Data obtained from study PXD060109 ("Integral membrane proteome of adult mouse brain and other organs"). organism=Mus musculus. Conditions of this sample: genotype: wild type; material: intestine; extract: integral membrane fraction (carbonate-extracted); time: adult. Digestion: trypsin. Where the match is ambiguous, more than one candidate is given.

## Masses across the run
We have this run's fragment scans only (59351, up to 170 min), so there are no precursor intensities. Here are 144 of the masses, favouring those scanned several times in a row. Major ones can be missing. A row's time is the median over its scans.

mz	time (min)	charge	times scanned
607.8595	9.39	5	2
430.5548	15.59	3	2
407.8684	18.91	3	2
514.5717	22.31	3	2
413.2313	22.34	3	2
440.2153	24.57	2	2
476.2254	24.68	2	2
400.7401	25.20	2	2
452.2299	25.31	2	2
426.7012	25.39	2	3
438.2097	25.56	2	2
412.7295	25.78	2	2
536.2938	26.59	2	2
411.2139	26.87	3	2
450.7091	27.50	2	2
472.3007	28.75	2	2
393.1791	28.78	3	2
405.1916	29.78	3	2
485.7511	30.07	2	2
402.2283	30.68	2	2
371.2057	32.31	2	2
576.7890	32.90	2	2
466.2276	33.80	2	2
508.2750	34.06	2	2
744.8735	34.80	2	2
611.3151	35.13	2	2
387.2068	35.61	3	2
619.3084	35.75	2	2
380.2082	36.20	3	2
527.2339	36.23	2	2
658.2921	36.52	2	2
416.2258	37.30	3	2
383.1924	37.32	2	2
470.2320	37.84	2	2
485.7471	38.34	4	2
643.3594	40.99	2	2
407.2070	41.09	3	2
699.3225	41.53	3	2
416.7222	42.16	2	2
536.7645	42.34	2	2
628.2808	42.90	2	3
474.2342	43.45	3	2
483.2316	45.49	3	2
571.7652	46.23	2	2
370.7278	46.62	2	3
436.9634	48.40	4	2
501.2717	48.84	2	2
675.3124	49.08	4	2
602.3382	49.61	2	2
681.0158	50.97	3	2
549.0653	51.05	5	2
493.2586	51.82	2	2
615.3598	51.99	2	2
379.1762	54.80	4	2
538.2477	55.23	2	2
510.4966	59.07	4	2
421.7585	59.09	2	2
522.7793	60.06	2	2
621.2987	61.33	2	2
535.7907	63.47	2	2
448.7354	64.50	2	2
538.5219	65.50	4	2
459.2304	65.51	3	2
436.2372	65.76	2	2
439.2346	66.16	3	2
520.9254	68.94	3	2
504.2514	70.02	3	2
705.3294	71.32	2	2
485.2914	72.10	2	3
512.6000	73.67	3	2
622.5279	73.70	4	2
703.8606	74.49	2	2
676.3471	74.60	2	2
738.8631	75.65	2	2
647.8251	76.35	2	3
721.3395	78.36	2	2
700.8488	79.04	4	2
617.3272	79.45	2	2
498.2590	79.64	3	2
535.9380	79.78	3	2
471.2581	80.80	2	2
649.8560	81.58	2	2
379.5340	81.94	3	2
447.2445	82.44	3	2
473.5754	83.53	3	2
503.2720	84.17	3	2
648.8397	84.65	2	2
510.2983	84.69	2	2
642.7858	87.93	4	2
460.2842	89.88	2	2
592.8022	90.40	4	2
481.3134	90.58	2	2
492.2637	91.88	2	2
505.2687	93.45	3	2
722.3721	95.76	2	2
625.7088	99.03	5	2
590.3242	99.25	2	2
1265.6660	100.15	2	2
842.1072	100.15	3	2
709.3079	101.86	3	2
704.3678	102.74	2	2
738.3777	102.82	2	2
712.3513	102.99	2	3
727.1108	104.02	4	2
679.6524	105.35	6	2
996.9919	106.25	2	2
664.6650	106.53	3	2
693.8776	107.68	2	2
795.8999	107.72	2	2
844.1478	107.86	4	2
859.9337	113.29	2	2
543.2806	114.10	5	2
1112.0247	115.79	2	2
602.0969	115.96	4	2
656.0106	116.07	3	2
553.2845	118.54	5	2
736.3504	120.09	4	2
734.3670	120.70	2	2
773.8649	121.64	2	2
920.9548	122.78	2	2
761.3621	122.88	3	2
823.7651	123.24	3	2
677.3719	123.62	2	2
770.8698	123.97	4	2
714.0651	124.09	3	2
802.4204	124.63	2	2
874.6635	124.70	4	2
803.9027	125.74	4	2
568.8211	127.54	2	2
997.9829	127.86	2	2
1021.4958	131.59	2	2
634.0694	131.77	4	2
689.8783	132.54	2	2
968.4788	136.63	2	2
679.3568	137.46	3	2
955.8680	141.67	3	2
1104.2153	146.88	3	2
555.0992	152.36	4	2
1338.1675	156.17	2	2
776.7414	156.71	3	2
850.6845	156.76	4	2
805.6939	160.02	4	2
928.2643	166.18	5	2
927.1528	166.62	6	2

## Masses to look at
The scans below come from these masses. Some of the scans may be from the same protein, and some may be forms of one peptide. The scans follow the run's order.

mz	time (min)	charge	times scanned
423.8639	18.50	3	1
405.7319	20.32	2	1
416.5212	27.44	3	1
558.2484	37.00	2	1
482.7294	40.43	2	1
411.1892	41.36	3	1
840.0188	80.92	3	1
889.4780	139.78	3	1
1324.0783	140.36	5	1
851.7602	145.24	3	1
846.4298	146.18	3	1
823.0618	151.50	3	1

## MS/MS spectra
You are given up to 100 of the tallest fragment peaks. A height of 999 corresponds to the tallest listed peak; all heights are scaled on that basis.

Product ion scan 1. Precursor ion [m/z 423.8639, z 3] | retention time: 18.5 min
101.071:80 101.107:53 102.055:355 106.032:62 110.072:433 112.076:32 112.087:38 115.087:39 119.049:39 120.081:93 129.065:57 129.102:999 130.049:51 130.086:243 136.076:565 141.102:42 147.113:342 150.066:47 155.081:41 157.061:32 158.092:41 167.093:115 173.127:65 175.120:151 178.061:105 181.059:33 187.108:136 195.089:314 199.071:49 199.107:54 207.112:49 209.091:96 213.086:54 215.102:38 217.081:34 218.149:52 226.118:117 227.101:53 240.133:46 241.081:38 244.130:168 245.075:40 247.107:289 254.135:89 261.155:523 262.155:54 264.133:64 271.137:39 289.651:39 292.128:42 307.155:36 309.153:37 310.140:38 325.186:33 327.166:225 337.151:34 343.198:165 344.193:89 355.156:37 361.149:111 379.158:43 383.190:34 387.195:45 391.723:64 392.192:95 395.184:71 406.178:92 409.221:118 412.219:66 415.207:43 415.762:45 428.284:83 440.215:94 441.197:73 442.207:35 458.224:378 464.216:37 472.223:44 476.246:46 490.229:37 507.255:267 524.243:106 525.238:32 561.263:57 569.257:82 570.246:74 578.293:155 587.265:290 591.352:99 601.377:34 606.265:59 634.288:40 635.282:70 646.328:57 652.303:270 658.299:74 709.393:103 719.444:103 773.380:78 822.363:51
Candidate: not identified

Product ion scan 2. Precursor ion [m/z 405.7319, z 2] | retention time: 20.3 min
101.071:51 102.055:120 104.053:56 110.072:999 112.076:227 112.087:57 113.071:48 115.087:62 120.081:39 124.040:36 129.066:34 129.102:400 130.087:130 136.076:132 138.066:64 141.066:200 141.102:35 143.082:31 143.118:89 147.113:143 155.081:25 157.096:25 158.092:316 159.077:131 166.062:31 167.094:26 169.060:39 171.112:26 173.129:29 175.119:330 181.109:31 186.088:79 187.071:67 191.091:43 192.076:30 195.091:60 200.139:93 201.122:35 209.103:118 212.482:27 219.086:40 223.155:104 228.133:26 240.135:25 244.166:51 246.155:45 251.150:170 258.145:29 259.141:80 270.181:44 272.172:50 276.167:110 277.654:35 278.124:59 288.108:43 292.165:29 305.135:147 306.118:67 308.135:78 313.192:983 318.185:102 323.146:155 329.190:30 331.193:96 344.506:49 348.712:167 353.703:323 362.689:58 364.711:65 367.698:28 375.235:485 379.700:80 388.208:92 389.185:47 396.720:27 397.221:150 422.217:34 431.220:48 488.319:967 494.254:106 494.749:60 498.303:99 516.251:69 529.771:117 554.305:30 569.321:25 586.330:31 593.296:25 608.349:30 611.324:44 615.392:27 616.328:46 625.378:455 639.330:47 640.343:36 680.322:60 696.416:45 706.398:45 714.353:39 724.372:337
Candidate: NAHLVTR [near certain, 99%]
From: Probable phospholipid-transporting ATPase IIA (Atp9a, O70228)
Ions assigned:
y1: 175.119
y2: 276.167
y3: 375.235
y4: 488.319
y5: 625.378
y5 2+: 313.192
y6: 696.416
y6 2+: 348.712
b2: 186.088
b3: 323.146
y2-NH3: 259.141
y5-NH3: 608.349
b2-NH3: 169.060
b3-H2O: 305.135
b3-NH3: 306.118
a2: 158.092
precursor-NH3 2+: 397.221
int(VT-CO): 173.129
int(AH-CO): 181.109
int(VT): 201.122
int(AH): 209.103
int(HL-CO): 223.155
int(HL): 251.150
imm(H): 110.072
imm(R-NH3): 112.087

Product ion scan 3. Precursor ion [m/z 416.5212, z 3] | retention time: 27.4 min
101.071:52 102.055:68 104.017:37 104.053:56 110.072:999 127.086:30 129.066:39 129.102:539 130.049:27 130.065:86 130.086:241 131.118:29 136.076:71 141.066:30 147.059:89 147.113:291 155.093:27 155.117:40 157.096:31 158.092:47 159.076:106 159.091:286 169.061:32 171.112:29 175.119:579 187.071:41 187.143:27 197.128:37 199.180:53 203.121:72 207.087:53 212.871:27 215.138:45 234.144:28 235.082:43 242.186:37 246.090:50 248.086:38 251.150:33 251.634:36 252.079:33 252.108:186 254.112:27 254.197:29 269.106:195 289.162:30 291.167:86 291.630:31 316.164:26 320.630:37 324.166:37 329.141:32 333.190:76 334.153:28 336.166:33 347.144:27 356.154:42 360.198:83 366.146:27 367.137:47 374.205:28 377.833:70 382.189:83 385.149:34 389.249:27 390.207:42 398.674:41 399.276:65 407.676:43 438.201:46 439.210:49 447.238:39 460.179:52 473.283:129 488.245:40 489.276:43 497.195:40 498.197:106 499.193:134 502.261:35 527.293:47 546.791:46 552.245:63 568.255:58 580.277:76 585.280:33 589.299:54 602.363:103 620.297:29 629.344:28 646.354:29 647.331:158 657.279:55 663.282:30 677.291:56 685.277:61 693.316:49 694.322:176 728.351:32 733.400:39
Candidate: MHLGEQNM(+15.99)GSK [near certain, 99%]
From: Organic solute transporter subunit alpha (Slc51a, Q8R000)
Ions assigned:
y1: 147.113
y2: 234.144
y3: 291.167
y4: 438.201
y5: 552.245
b2: 269.106
b3: 382.189
b4: 439.210
b5: 568.255
y1-H2O: 129.102
y1-NH3: 130.086
y4-CH4SO: 374.205
y5-CH4SO: 488.245
y6-NH3: 663.282
b9-NH3 2+: 499.193
imm(Q): 101.071
imm(E): 102.055
imm(M): 104.053
imm(H): 110.072

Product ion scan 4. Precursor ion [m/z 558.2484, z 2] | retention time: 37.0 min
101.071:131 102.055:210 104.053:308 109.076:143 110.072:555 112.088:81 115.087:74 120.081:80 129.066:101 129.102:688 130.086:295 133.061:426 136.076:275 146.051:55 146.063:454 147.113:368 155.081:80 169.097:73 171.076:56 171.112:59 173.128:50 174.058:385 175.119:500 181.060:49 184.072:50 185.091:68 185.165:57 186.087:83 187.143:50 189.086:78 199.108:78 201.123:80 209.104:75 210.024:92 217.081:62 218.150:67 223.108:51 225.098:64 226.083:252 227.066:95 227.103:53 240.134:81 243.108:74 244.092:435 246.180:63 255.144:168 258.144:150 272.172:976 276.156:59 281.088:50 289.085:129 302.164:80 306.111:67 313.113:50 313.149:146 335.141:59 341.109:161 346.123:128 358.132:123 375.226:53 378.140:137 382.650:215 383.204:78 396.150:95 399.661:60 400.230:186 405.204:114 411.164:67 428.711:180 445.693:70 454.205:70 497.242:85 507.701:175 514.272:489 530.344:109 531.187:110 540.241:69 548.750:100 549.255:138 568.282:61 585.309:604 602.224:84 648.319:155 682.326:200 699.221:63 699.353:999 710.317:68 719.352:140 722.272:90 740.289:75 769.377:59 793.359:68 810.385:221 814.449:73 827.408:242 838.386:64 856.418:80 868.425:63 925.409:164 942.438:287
Candidate: (+42.01)-MDQNANQPR [near certain, 99%]
From: Transmembrane protein 253 (Tmem253, Q3UNB8)
Ions assigned:
y1: 175.119
y2: 272.172
y3: 400.230
y4: 514.272
y5: 585.309
y6: 699.353
y7: 827.408
y8: 942.438
b1: 174.058
b2: 289.085
b4: 531.187
b5: 602.224
y2-NH3: 255.144
y3-NH3: 383.204
y4-NH3: 497.242
y5-NH3: 568.282
y6-NH3: 682.326
y7-NH3: 810.385
y8-NH3: 925.409
a1: 146.063
int(NA): 186.087
int(QN): 243.108
int(DQ): 244.092
imm(Q): 101.071
imm(M): 104.053
imm(R-NH3): 112.088

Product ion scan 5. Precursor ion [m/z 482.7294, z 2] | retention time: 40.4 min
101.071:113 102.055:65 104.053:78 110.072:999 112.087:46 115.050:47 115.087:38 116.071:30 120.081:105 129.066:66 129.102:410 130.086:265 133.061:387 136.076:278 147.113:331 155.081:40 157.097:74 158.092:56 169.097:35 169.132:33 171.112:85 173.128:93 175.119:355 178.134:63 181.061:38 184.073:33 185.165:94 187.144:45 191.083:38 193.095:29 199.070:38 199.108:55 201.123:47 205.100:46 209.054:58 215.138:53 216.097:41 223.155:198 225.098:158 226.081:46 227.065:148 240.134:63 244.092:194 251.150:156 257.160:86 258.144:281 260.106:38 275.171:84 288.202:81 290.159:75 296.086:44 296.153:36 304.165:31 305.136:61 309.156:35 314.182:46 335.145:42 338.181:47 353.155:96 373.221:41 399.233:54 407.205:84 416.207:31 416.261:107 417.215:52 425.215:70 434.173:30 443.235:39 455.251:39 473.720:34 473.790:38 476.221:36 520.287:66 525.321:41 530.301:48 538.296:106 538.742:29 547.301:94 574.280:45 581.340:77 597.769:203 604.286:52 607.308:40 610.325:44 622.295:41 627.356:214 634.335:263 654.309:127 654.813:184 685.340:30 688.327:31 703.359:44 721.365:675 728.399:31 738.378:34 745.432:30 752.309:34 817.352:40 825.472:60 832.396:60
Candidate: DQSSMQLR [near certain, 99%]
From: Probable phospholipid-transporting ATPase IIA (Atp9a, O70228)
Ions assigned:
y1: 175.119
y2: 288.202
y3: 416.261
y4: 547.301
y5: 634.335
y6: 721.365
y7 2+: 425.215
b2: 244.092
y1-NH3: 158.092
y3-NH3: 399.233
y5-NH3 2+: 309.156
y6-H2O: 703.359
y7-NH3: 832.396
y7-H2O 2+: 416.207
b2-H2O: 226.081
b2-NH3: 227.065
a2: 216.097
precursor-H2O 2+: 473.720
int(QSSM): 434.173
imm(Q): 101.071
imm(M): 104.053
imm(R-NH3): 112.087

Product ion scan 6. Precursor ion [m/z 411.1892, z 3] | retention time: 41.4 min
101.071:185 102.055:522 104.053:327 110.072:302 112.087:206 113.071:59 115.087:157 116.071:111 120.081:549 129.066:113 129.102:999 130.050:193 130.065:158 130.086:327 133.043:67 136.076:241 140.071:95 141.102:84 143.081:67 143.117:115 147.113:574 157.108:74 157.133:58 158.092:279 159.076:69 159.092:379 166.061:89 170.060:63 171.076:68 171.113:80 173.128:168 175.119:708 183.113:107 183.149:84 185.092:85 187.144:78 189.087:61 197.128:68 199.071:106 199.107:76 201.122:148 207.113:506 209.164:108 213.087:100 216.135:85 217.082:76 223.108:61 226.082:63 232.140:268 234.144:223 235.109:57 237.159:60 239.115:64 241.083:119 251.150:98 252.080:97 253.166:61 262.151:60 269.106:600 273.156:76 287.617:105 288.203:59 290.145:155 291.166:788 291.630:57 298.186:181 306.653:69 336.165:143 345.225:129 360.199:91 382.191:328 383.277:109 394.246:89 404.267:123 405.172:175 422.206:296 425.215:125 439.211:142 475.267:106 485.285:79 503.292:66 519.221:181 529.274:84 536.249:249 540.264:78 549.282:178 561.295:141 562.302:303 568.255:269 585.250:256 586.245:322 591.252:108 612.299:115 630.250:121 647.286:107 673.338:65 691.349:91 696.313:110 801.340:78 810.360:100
Compared with scan 3, this peptide measures about 16.00 Da lighter. The peaks in common include that scan's b2, b3, b4, b5, y1, y2 and y3. Moved by the same mass: that scan's y4 to 422.206, y5 to 536.249.
Candidate: MHLGEQNMGSK [near certain, 99%]
From: Organic solute transporter subunit alpha (Slc51a, Q8R000)
Ions assigned:
y1: 147.113
y2: 234.144
y3: 291.166
y4: 422.206
y5: 536.249
b2: 269.106
b3: 382.191
b4: 439.211
b5: 568.255
b6: 696.313
b7: 810.360
y1-H2O: 129.102
y1-NH3: 130.086
y2-H2O: 216.135
y3-H2O: 273.156
y5-NH3: 519.221
y6-NH3: 647.286
imm(Q): 101.071
imm(E): 102.055
imm(M): 104.053
imm(H): 110.072

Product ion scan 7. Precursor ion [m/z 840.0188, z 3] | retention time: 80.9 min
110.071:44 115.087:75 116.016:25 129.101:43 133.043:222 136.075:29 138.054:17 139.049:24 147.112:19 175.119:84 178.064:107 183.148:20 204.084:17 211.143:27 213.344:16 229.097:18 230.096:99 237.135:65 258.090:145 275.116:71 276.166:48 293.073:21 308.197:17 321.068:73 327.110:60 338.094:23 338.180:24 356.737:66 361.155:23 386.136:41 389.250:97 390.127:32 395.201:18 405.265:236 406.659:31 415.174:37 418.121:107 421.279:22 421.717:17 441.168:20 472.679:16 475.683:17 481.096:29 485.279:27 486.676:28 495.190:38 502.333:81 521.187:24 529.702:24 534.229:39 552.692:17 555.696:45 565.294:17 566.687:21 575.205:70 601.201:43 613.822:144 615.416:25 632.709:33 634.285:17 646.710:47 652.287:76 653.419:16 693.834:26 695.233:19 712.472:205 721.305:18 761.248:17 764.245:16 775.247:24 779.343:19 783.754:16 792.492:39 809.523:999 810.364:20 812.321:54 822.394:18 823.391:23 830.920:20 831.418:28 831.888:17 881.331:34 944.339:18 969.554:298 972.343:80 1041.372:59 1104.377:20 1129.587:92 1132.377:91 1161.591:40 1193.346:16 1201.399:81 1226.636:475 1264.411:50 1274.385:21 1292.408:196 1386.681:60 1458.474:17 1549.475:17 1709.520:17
Candidate: VHTGPC(+57.02)C(+57.02)C(+57.02)C(+57.02)C(+57.02)PC(+57.02)C(+57.02)PPLILTR [near certain, 99%]
From: Organic solute transporter subunit alpha (Slc51a, Q8R000)
Ions assigned:
y1: 175.119
y2: 276.166
y3: 389.250
y4: 502.333
y5: 615.416
y6: 712.472
y6 2+: 356.737
y7: 809.523
y7 2+: 405.265
y8: 969.554
y8 2+: 485.279
y9: 1129.587
y9 2+: 565.294
y10: 1226.636
y10 2+: 613.822
y11: 1386.681
y11 2+: 693.834
b2: 237.135
b3: 338.180
b4: 395.201
b6: 652.287
b7: 812.321
b7 2+: 406.659
b8: 972.343
b8 2+: 486.676
b9: 1132.377
b9 2+: 566.687
b10: 1292.408
b10 2+: 646.710
b11 2+: 695.233
b12: 1549.475
b12 2+: 775.247
b13: 1709.520
y7-NH3: 792.492
b10-H2O: 1274.385
a9: 1104.377
a10: 1264.411
int(PL-CO): 183.148
int(PL): 211.143
int(PC(+57.02)-CO): 230.096
int(PC(+57.02)): 258.090
int(C(+57.02)C(+57.02)-CO): 293.073
int(PPL): 308.197
int(C(+57.02)C(+57.02)): 321.068
int(PC(+57.02)C(+57.02)): 418.121
int(PPLI): 421.279
int(C(+57.02)C(+57.02)C(+57.02)): 481.096
imm(H): 110.071
imm(C(cam)): 133.043

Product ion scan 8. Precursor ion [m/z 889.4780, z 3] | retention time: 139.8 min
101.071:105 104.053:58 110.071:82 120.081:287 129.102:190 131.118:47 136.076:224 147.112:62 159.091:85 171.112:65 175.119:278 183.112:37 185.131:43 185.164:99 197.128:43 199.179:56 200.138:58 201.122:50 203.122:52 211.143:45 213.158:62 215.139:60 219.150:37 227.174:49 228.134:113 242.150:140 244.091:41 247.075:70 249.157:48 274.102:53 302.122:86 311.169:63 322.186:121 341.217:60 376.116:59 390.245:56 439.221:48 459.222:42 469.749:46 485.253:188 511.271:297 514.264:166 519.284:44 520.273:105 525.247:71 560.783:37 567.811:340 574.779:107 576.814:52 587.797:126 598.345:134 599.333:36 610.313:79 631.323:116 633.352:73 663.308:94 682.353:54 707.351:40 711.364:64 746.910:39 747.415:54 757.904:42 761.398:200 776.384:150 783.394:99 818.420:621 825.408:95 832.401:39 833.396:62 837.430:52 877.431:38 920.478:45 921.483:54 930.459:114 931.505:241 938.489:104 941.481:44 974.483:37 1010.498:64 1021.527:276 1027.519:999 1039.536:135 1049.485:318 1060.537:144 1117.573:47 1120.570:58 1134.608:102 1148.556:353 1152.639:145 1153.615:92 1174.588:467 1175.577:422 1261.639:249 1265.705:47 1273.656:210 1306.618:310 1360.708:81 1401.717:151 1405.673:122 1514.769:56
Candidate: TPGDQVLNLTILQVFPFTYESKR [near certain, 98%]
From: Probable phospholipid-transporting ATPase IIA (Atp9a, O70228)
Ions assigned:
y1: 175.119
y3: 390.245
y4: 519.284
y5: 682.353
y6: 783.394
y7: 930.459
y8: 1027.519
y8 2+: 514.264
y9: 1174.588
y9 2+: 587.797
y10: 1273.656
y11: 1401.717
y12 2+: 757.904
b7: 711.364
b8: 825.408
b9: 938.489
b10: 1039.536
b11: 1152.639
b12: 1265.705
y8-NH3: 1010.498
b9-H2O: 920.478
b10-H2O: 1021.527
b11-H2O: 1134.608
a2: 171.112
a3: 228.134
int(QVL): 341.217
imm(Q): 101.071
imm(F): 120.081
imm(Y): 136.076
Probable co-eluting peptide: KGDQAYLTGDVLVMDELGYLYFR, charge 3, m/z 889.44; its peaks: y2 322.186, y3 485.253, b6 663.308, y5 761.398, y6 818.420, y7 931.505, b10 1049.485, b11 1148.556, y9 1175.577, b12 1261.639, y10 1306.618, b13 1360.708, y11 1405.673

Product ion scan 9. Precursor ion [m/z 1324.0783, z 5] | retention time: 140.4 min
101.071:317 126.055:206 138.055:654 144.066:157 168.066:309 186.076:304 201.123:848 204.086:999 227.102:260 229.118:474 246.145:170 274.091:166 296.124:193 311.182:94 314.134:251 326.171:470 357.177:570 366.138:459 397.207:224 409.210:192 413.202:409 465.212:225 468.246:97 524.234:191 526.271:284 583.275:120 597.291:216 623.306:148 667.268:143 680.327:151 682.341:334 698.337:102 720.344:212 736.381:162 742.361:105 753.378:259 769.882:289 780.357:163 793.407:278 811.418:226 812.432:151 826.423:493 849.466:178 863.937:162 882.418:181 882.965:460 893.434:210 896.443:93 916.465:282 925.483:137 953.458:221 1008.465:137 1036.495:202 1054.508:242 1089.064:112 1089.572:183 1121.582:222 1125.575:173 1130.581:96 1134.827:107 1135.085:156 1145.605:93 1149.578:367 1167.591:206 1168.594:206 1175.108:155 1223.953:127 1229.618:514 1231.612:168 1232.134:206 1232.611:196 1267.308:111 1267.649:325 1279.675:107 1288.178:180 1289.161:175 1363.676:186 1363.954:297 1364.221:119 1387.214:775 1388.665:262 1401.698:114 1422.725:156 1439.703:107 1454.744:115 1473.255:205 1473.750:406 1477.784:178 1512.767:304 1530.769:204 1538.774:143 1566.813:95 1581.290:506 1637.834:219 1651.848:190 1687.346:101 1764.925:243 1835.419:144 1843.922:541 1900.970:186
Candidate: no confident match

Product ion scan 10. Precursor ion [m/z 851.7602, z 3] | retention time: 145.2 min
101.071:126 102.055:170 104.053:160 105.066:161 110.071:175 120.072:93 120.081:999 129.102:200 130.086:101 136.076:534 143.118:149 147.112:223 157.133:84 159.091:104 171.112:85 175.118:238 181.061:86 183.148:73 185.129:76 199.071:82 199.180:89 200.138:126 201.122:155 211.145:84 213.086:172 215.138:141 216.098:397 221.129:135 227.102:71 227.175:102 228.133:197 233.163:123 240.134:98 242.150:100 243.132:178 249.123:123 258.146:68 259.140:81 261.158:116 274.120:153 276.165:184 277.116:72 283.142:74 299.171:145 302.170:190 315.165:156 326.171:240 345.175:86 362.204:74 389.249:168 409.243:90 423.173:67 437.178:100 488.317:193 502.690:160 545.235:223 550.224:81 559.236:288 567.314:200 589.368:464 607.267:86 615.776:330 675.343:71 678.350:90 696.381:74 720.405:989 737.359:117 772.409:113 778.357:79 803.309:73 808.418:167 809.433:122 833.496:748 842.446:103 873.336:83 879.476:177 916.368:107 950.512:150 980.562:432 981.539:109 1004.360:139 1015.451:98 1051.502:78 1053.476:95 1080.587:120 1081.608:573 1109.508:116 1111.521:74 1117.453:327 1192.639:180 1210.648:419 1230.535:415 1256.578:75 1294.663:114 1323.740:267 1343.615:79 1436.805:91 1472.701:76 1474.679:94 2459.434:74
Candidate: SQVM(+15.99)NC(+57.02)HMLILETFLMTVLTR [very likely, 95%]; else SQVMNC(+57.02)HM(+15.99)LILETFLMTVLTR [long shot, 5%]
The fragments leave the site open.
From: Organic solute transporter subunit alpha (Slc51a, Q8R000)
Ions assigned, assuming the first:
y1: 175.118
y2: 276.165
y3: 389.249
y4: 488.317
y5: 589.368
y6: 720.405
y7: 833.496
y8: 980.562
y9: 1081.608
y10: 1210.648
y11: 1323.740
y12: 1436.805
b2: 216.098
b3: 315.165
b7: 873.336
b7 2+: 437.178
b8: 1004.360
b8 2+: 502.690
b9: 1117.453
b9 2+: 559.236
b10: 1230.535
b10 2+: 615.776
b11: 1343.615
y2-NH3: 259.140
y10-H2O: 1192.639
b2-NH3: 199.071
b9-H2O 2+: 550.224
b10-NH3 2+: 607.267
b13-H2O 2+: 778.357
int(LI-CO): 199.180
int(QV-CO): 200.138
int(TV): 201.122
int(LT): 215.138
int(TF-CO): 221.129
int(LI): 227.175
int(QV): 228.133
int(FL-CO): 233.163
int(LE): 243.132
int(TF): 249.123
int(FL): 261.158
int(TFL): 362.204
imm(Q): 101.071
imm(E): 102.055
imm(M): 104.053
imm(H): 110.071
imm(F): 120.081

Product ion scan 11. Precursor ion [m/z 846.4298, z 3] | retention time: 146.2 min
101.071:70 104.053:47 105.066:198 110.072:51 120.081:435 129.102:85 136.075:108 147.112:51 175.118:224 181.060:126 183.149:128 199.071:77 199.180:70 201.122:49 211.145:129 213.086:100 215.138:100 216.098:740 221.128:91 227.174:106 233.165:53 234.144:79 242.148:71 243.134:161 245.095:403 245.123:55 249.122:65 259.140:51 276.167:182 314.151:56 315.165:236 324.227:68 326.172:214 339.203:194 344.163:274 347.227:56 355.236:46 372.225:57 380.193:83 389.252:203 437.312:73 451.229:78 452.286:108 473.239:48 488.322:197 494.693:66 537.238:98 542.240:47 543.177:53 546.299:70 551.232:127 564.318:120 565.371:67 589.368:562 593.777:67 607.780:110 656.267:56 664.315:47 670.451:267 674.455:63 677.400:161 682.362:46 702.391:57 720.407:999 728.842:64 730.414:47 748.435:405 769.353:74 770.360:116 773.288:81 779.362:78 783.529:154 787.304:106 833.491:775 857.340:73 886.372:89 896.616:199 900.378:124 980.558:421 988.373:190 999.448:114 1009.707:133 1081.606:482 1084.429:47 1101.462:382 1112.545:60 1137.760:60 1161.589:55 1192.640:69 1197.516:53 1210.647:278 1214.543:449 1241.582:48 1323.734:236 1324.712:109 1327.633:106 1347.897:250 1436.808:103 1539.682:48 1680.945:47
Compared with scan 10, the neutral mass is about 15.99 Da lighter. Shared peaks include that scan's y5, y6, y7, y8, y9, y10, y11 and y12. Moved by the same mass, divided by the ion's charge: scan 10's b7 to 857.340, b8 to 988.373, b8 2+ to 494.693, b9 to 1101.462, b9 2+ to 551.232.
Candidate: SQVMNC(+57.02)HMLILETFLMTVLTR [near certain, 99%]
From: Organic solute transporter subunit alpha (Slc51a, Q8R000)
Ions assigned:
y1: 175.118
y2: 276.167
y3: 389.252
y4: 488.322
y5: 589.368
y6: 720.407
y7: 833.491
y8: 980.558
y9: 1081.606
y10: 1210.647
y11: 1323.734
y12: 1436.808
y14: 1680.945
y19 2+: 1161.589
b2: 216.098
b3: 315.165
b7: 857.340
b8: 988.373
b8 2+: 494.693
b9: 1101.462
b9 2+: 551.232
b10: 1214.543
b10 2+: 607.780
b11: 1327.633
b11 2+: 664.315
b12 2+: 728.842
b13 2+: 779.362
y2-NH3: 259.140
y3-NH3: 372.225
y6-H2O: 702.391
y10-H2O: 1192.640
b2-NH3: 199.071
b5-H2O: 542.240
b9-NH3: 1084.429
b10-NH3: 1197.516
b13-H2O 2+: 770.360
int(LI-CO): 199.180
int(TV): 201.122
int(LT): 215.138
int(TF-CO): 221.128
int(LI): 227.174
int(LE): 243.134
int(TF): 249.122
int(MNC(+57.02)H): 543.177
imm(Q): 101.071
imm(M): 104.053
imm(H): 110.072
imm(F): 120.081
Probable co-eluting peptide: EHLALLAVPM(+15.99)VPLQIILPLLISK, charge 3, m/z 846.52; its peaks: y1 147.112, y2 234.144, y3 347.227, b3 380.193, b4 451.229, y6 670.451, b6 677.400, b7 748.435, y7 783.529, y8 896.616, y9 1009.707, y10 1137.760, y12 1347.897

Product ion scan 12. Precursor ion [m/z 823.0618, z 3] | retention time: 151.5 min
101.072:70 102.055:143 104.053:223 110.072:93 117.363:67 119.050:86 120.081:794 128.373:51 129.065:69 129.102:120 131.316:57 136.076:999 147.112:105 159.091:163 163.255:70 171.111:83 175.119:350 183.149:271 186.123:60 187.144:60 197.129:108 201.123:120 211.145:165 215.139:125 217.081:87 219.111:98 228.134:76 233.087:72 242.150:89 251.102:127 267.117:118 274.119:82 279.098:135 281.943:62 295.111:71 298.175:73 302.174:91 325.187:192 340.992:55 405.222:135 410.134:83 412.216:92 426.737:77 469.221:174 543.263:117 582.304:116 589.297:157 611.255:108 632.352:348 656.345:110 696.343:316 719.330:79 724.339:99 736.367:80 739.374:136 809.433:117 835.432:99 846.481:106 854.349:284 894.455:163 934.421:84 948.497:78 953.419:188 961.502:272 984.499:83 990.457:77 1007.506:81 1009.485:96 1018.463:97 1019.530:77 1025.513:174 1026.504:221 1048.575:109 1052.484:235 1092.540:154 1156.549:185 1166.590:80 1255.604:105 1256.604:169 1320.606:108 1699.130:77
Candidate: YDPINSMLTIYMDTLNIFM(+15.99)R [very likely, 90%]
From: Growth hormone-inducible transmembrane protein (Ghitm, Q91VC9)
Ions assigned:
y1: 175.119
y3: 469.221
y4: 582.304
y5: 696.343
y6: 809.433
y6 2+: 405.222
y8: 1025.513
y9: 1156.549
b2: 279.098
b8: 934.421
y5-CH4SO: 632.352
y7-CH4SO: 846.481
y8-H2O: 1007.506
b9-NH3: 1018.463
a2: 251.102
int(PIN): 325.187
int(YMD): 410.134
int(PINS): 412.216
int(PINSM): 543.263
int(PINSML): 656.345
imm(M): 104.053
imm(F): 120.081
imm(Y): 136.076

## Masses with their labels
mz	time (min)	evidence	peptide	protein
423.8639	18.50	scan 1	no label	-
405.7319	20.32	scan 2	NAHLVTR	Atp9a
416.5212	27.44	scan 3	MHLGEQNM(+15.99)GSK	Slc51a
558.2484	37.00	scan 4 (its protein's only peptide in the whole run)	(+42.01)-MDQNANQPR	Tmem253 (rests on one peptide)
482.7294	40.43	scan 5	DQSSMQLR	Atp9a
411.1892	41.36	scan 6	MHLGEQNMGSK	Slc51a
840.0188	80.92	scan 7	VHTGPC(+57.02)C(+57.02)C(+57.02)C(+57.02)C(+57.02)PC(+57.02)C(+57.02)PPLILTR	Slc51a
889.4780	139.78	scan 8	TPGDQVLNLTILQVFPFTYESKR	Atp9a
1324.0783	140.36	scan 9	no label	-
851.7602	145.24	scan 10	SQVM(+15.99)NC(+57.02)HMLILETFLMTVLTR (site uncertain)	Slc51a
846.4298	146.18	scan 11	SQVMNC(+57.02)HMLILETFLMTVLTR	Slc51a
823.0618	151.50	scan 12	YDPINSMLTIYMDTLNIFM(+15.99)R	Ghitm

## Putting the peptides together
- Scans 2, 5 and 8: 3 peptides of Probable phospholipid-transporting ATPase IIA (Atp9a, O70228). These scans cover residues 520-550 and 690-696 of its 1047 residues.
- Scans 3, 6, 7, 10 and 11: 3 peptides of Organic solute transporter subunit alpha (Slc51a, Q8R000). These scans cover residues 155-174, 245-255 and 294-314 of its 340 residues.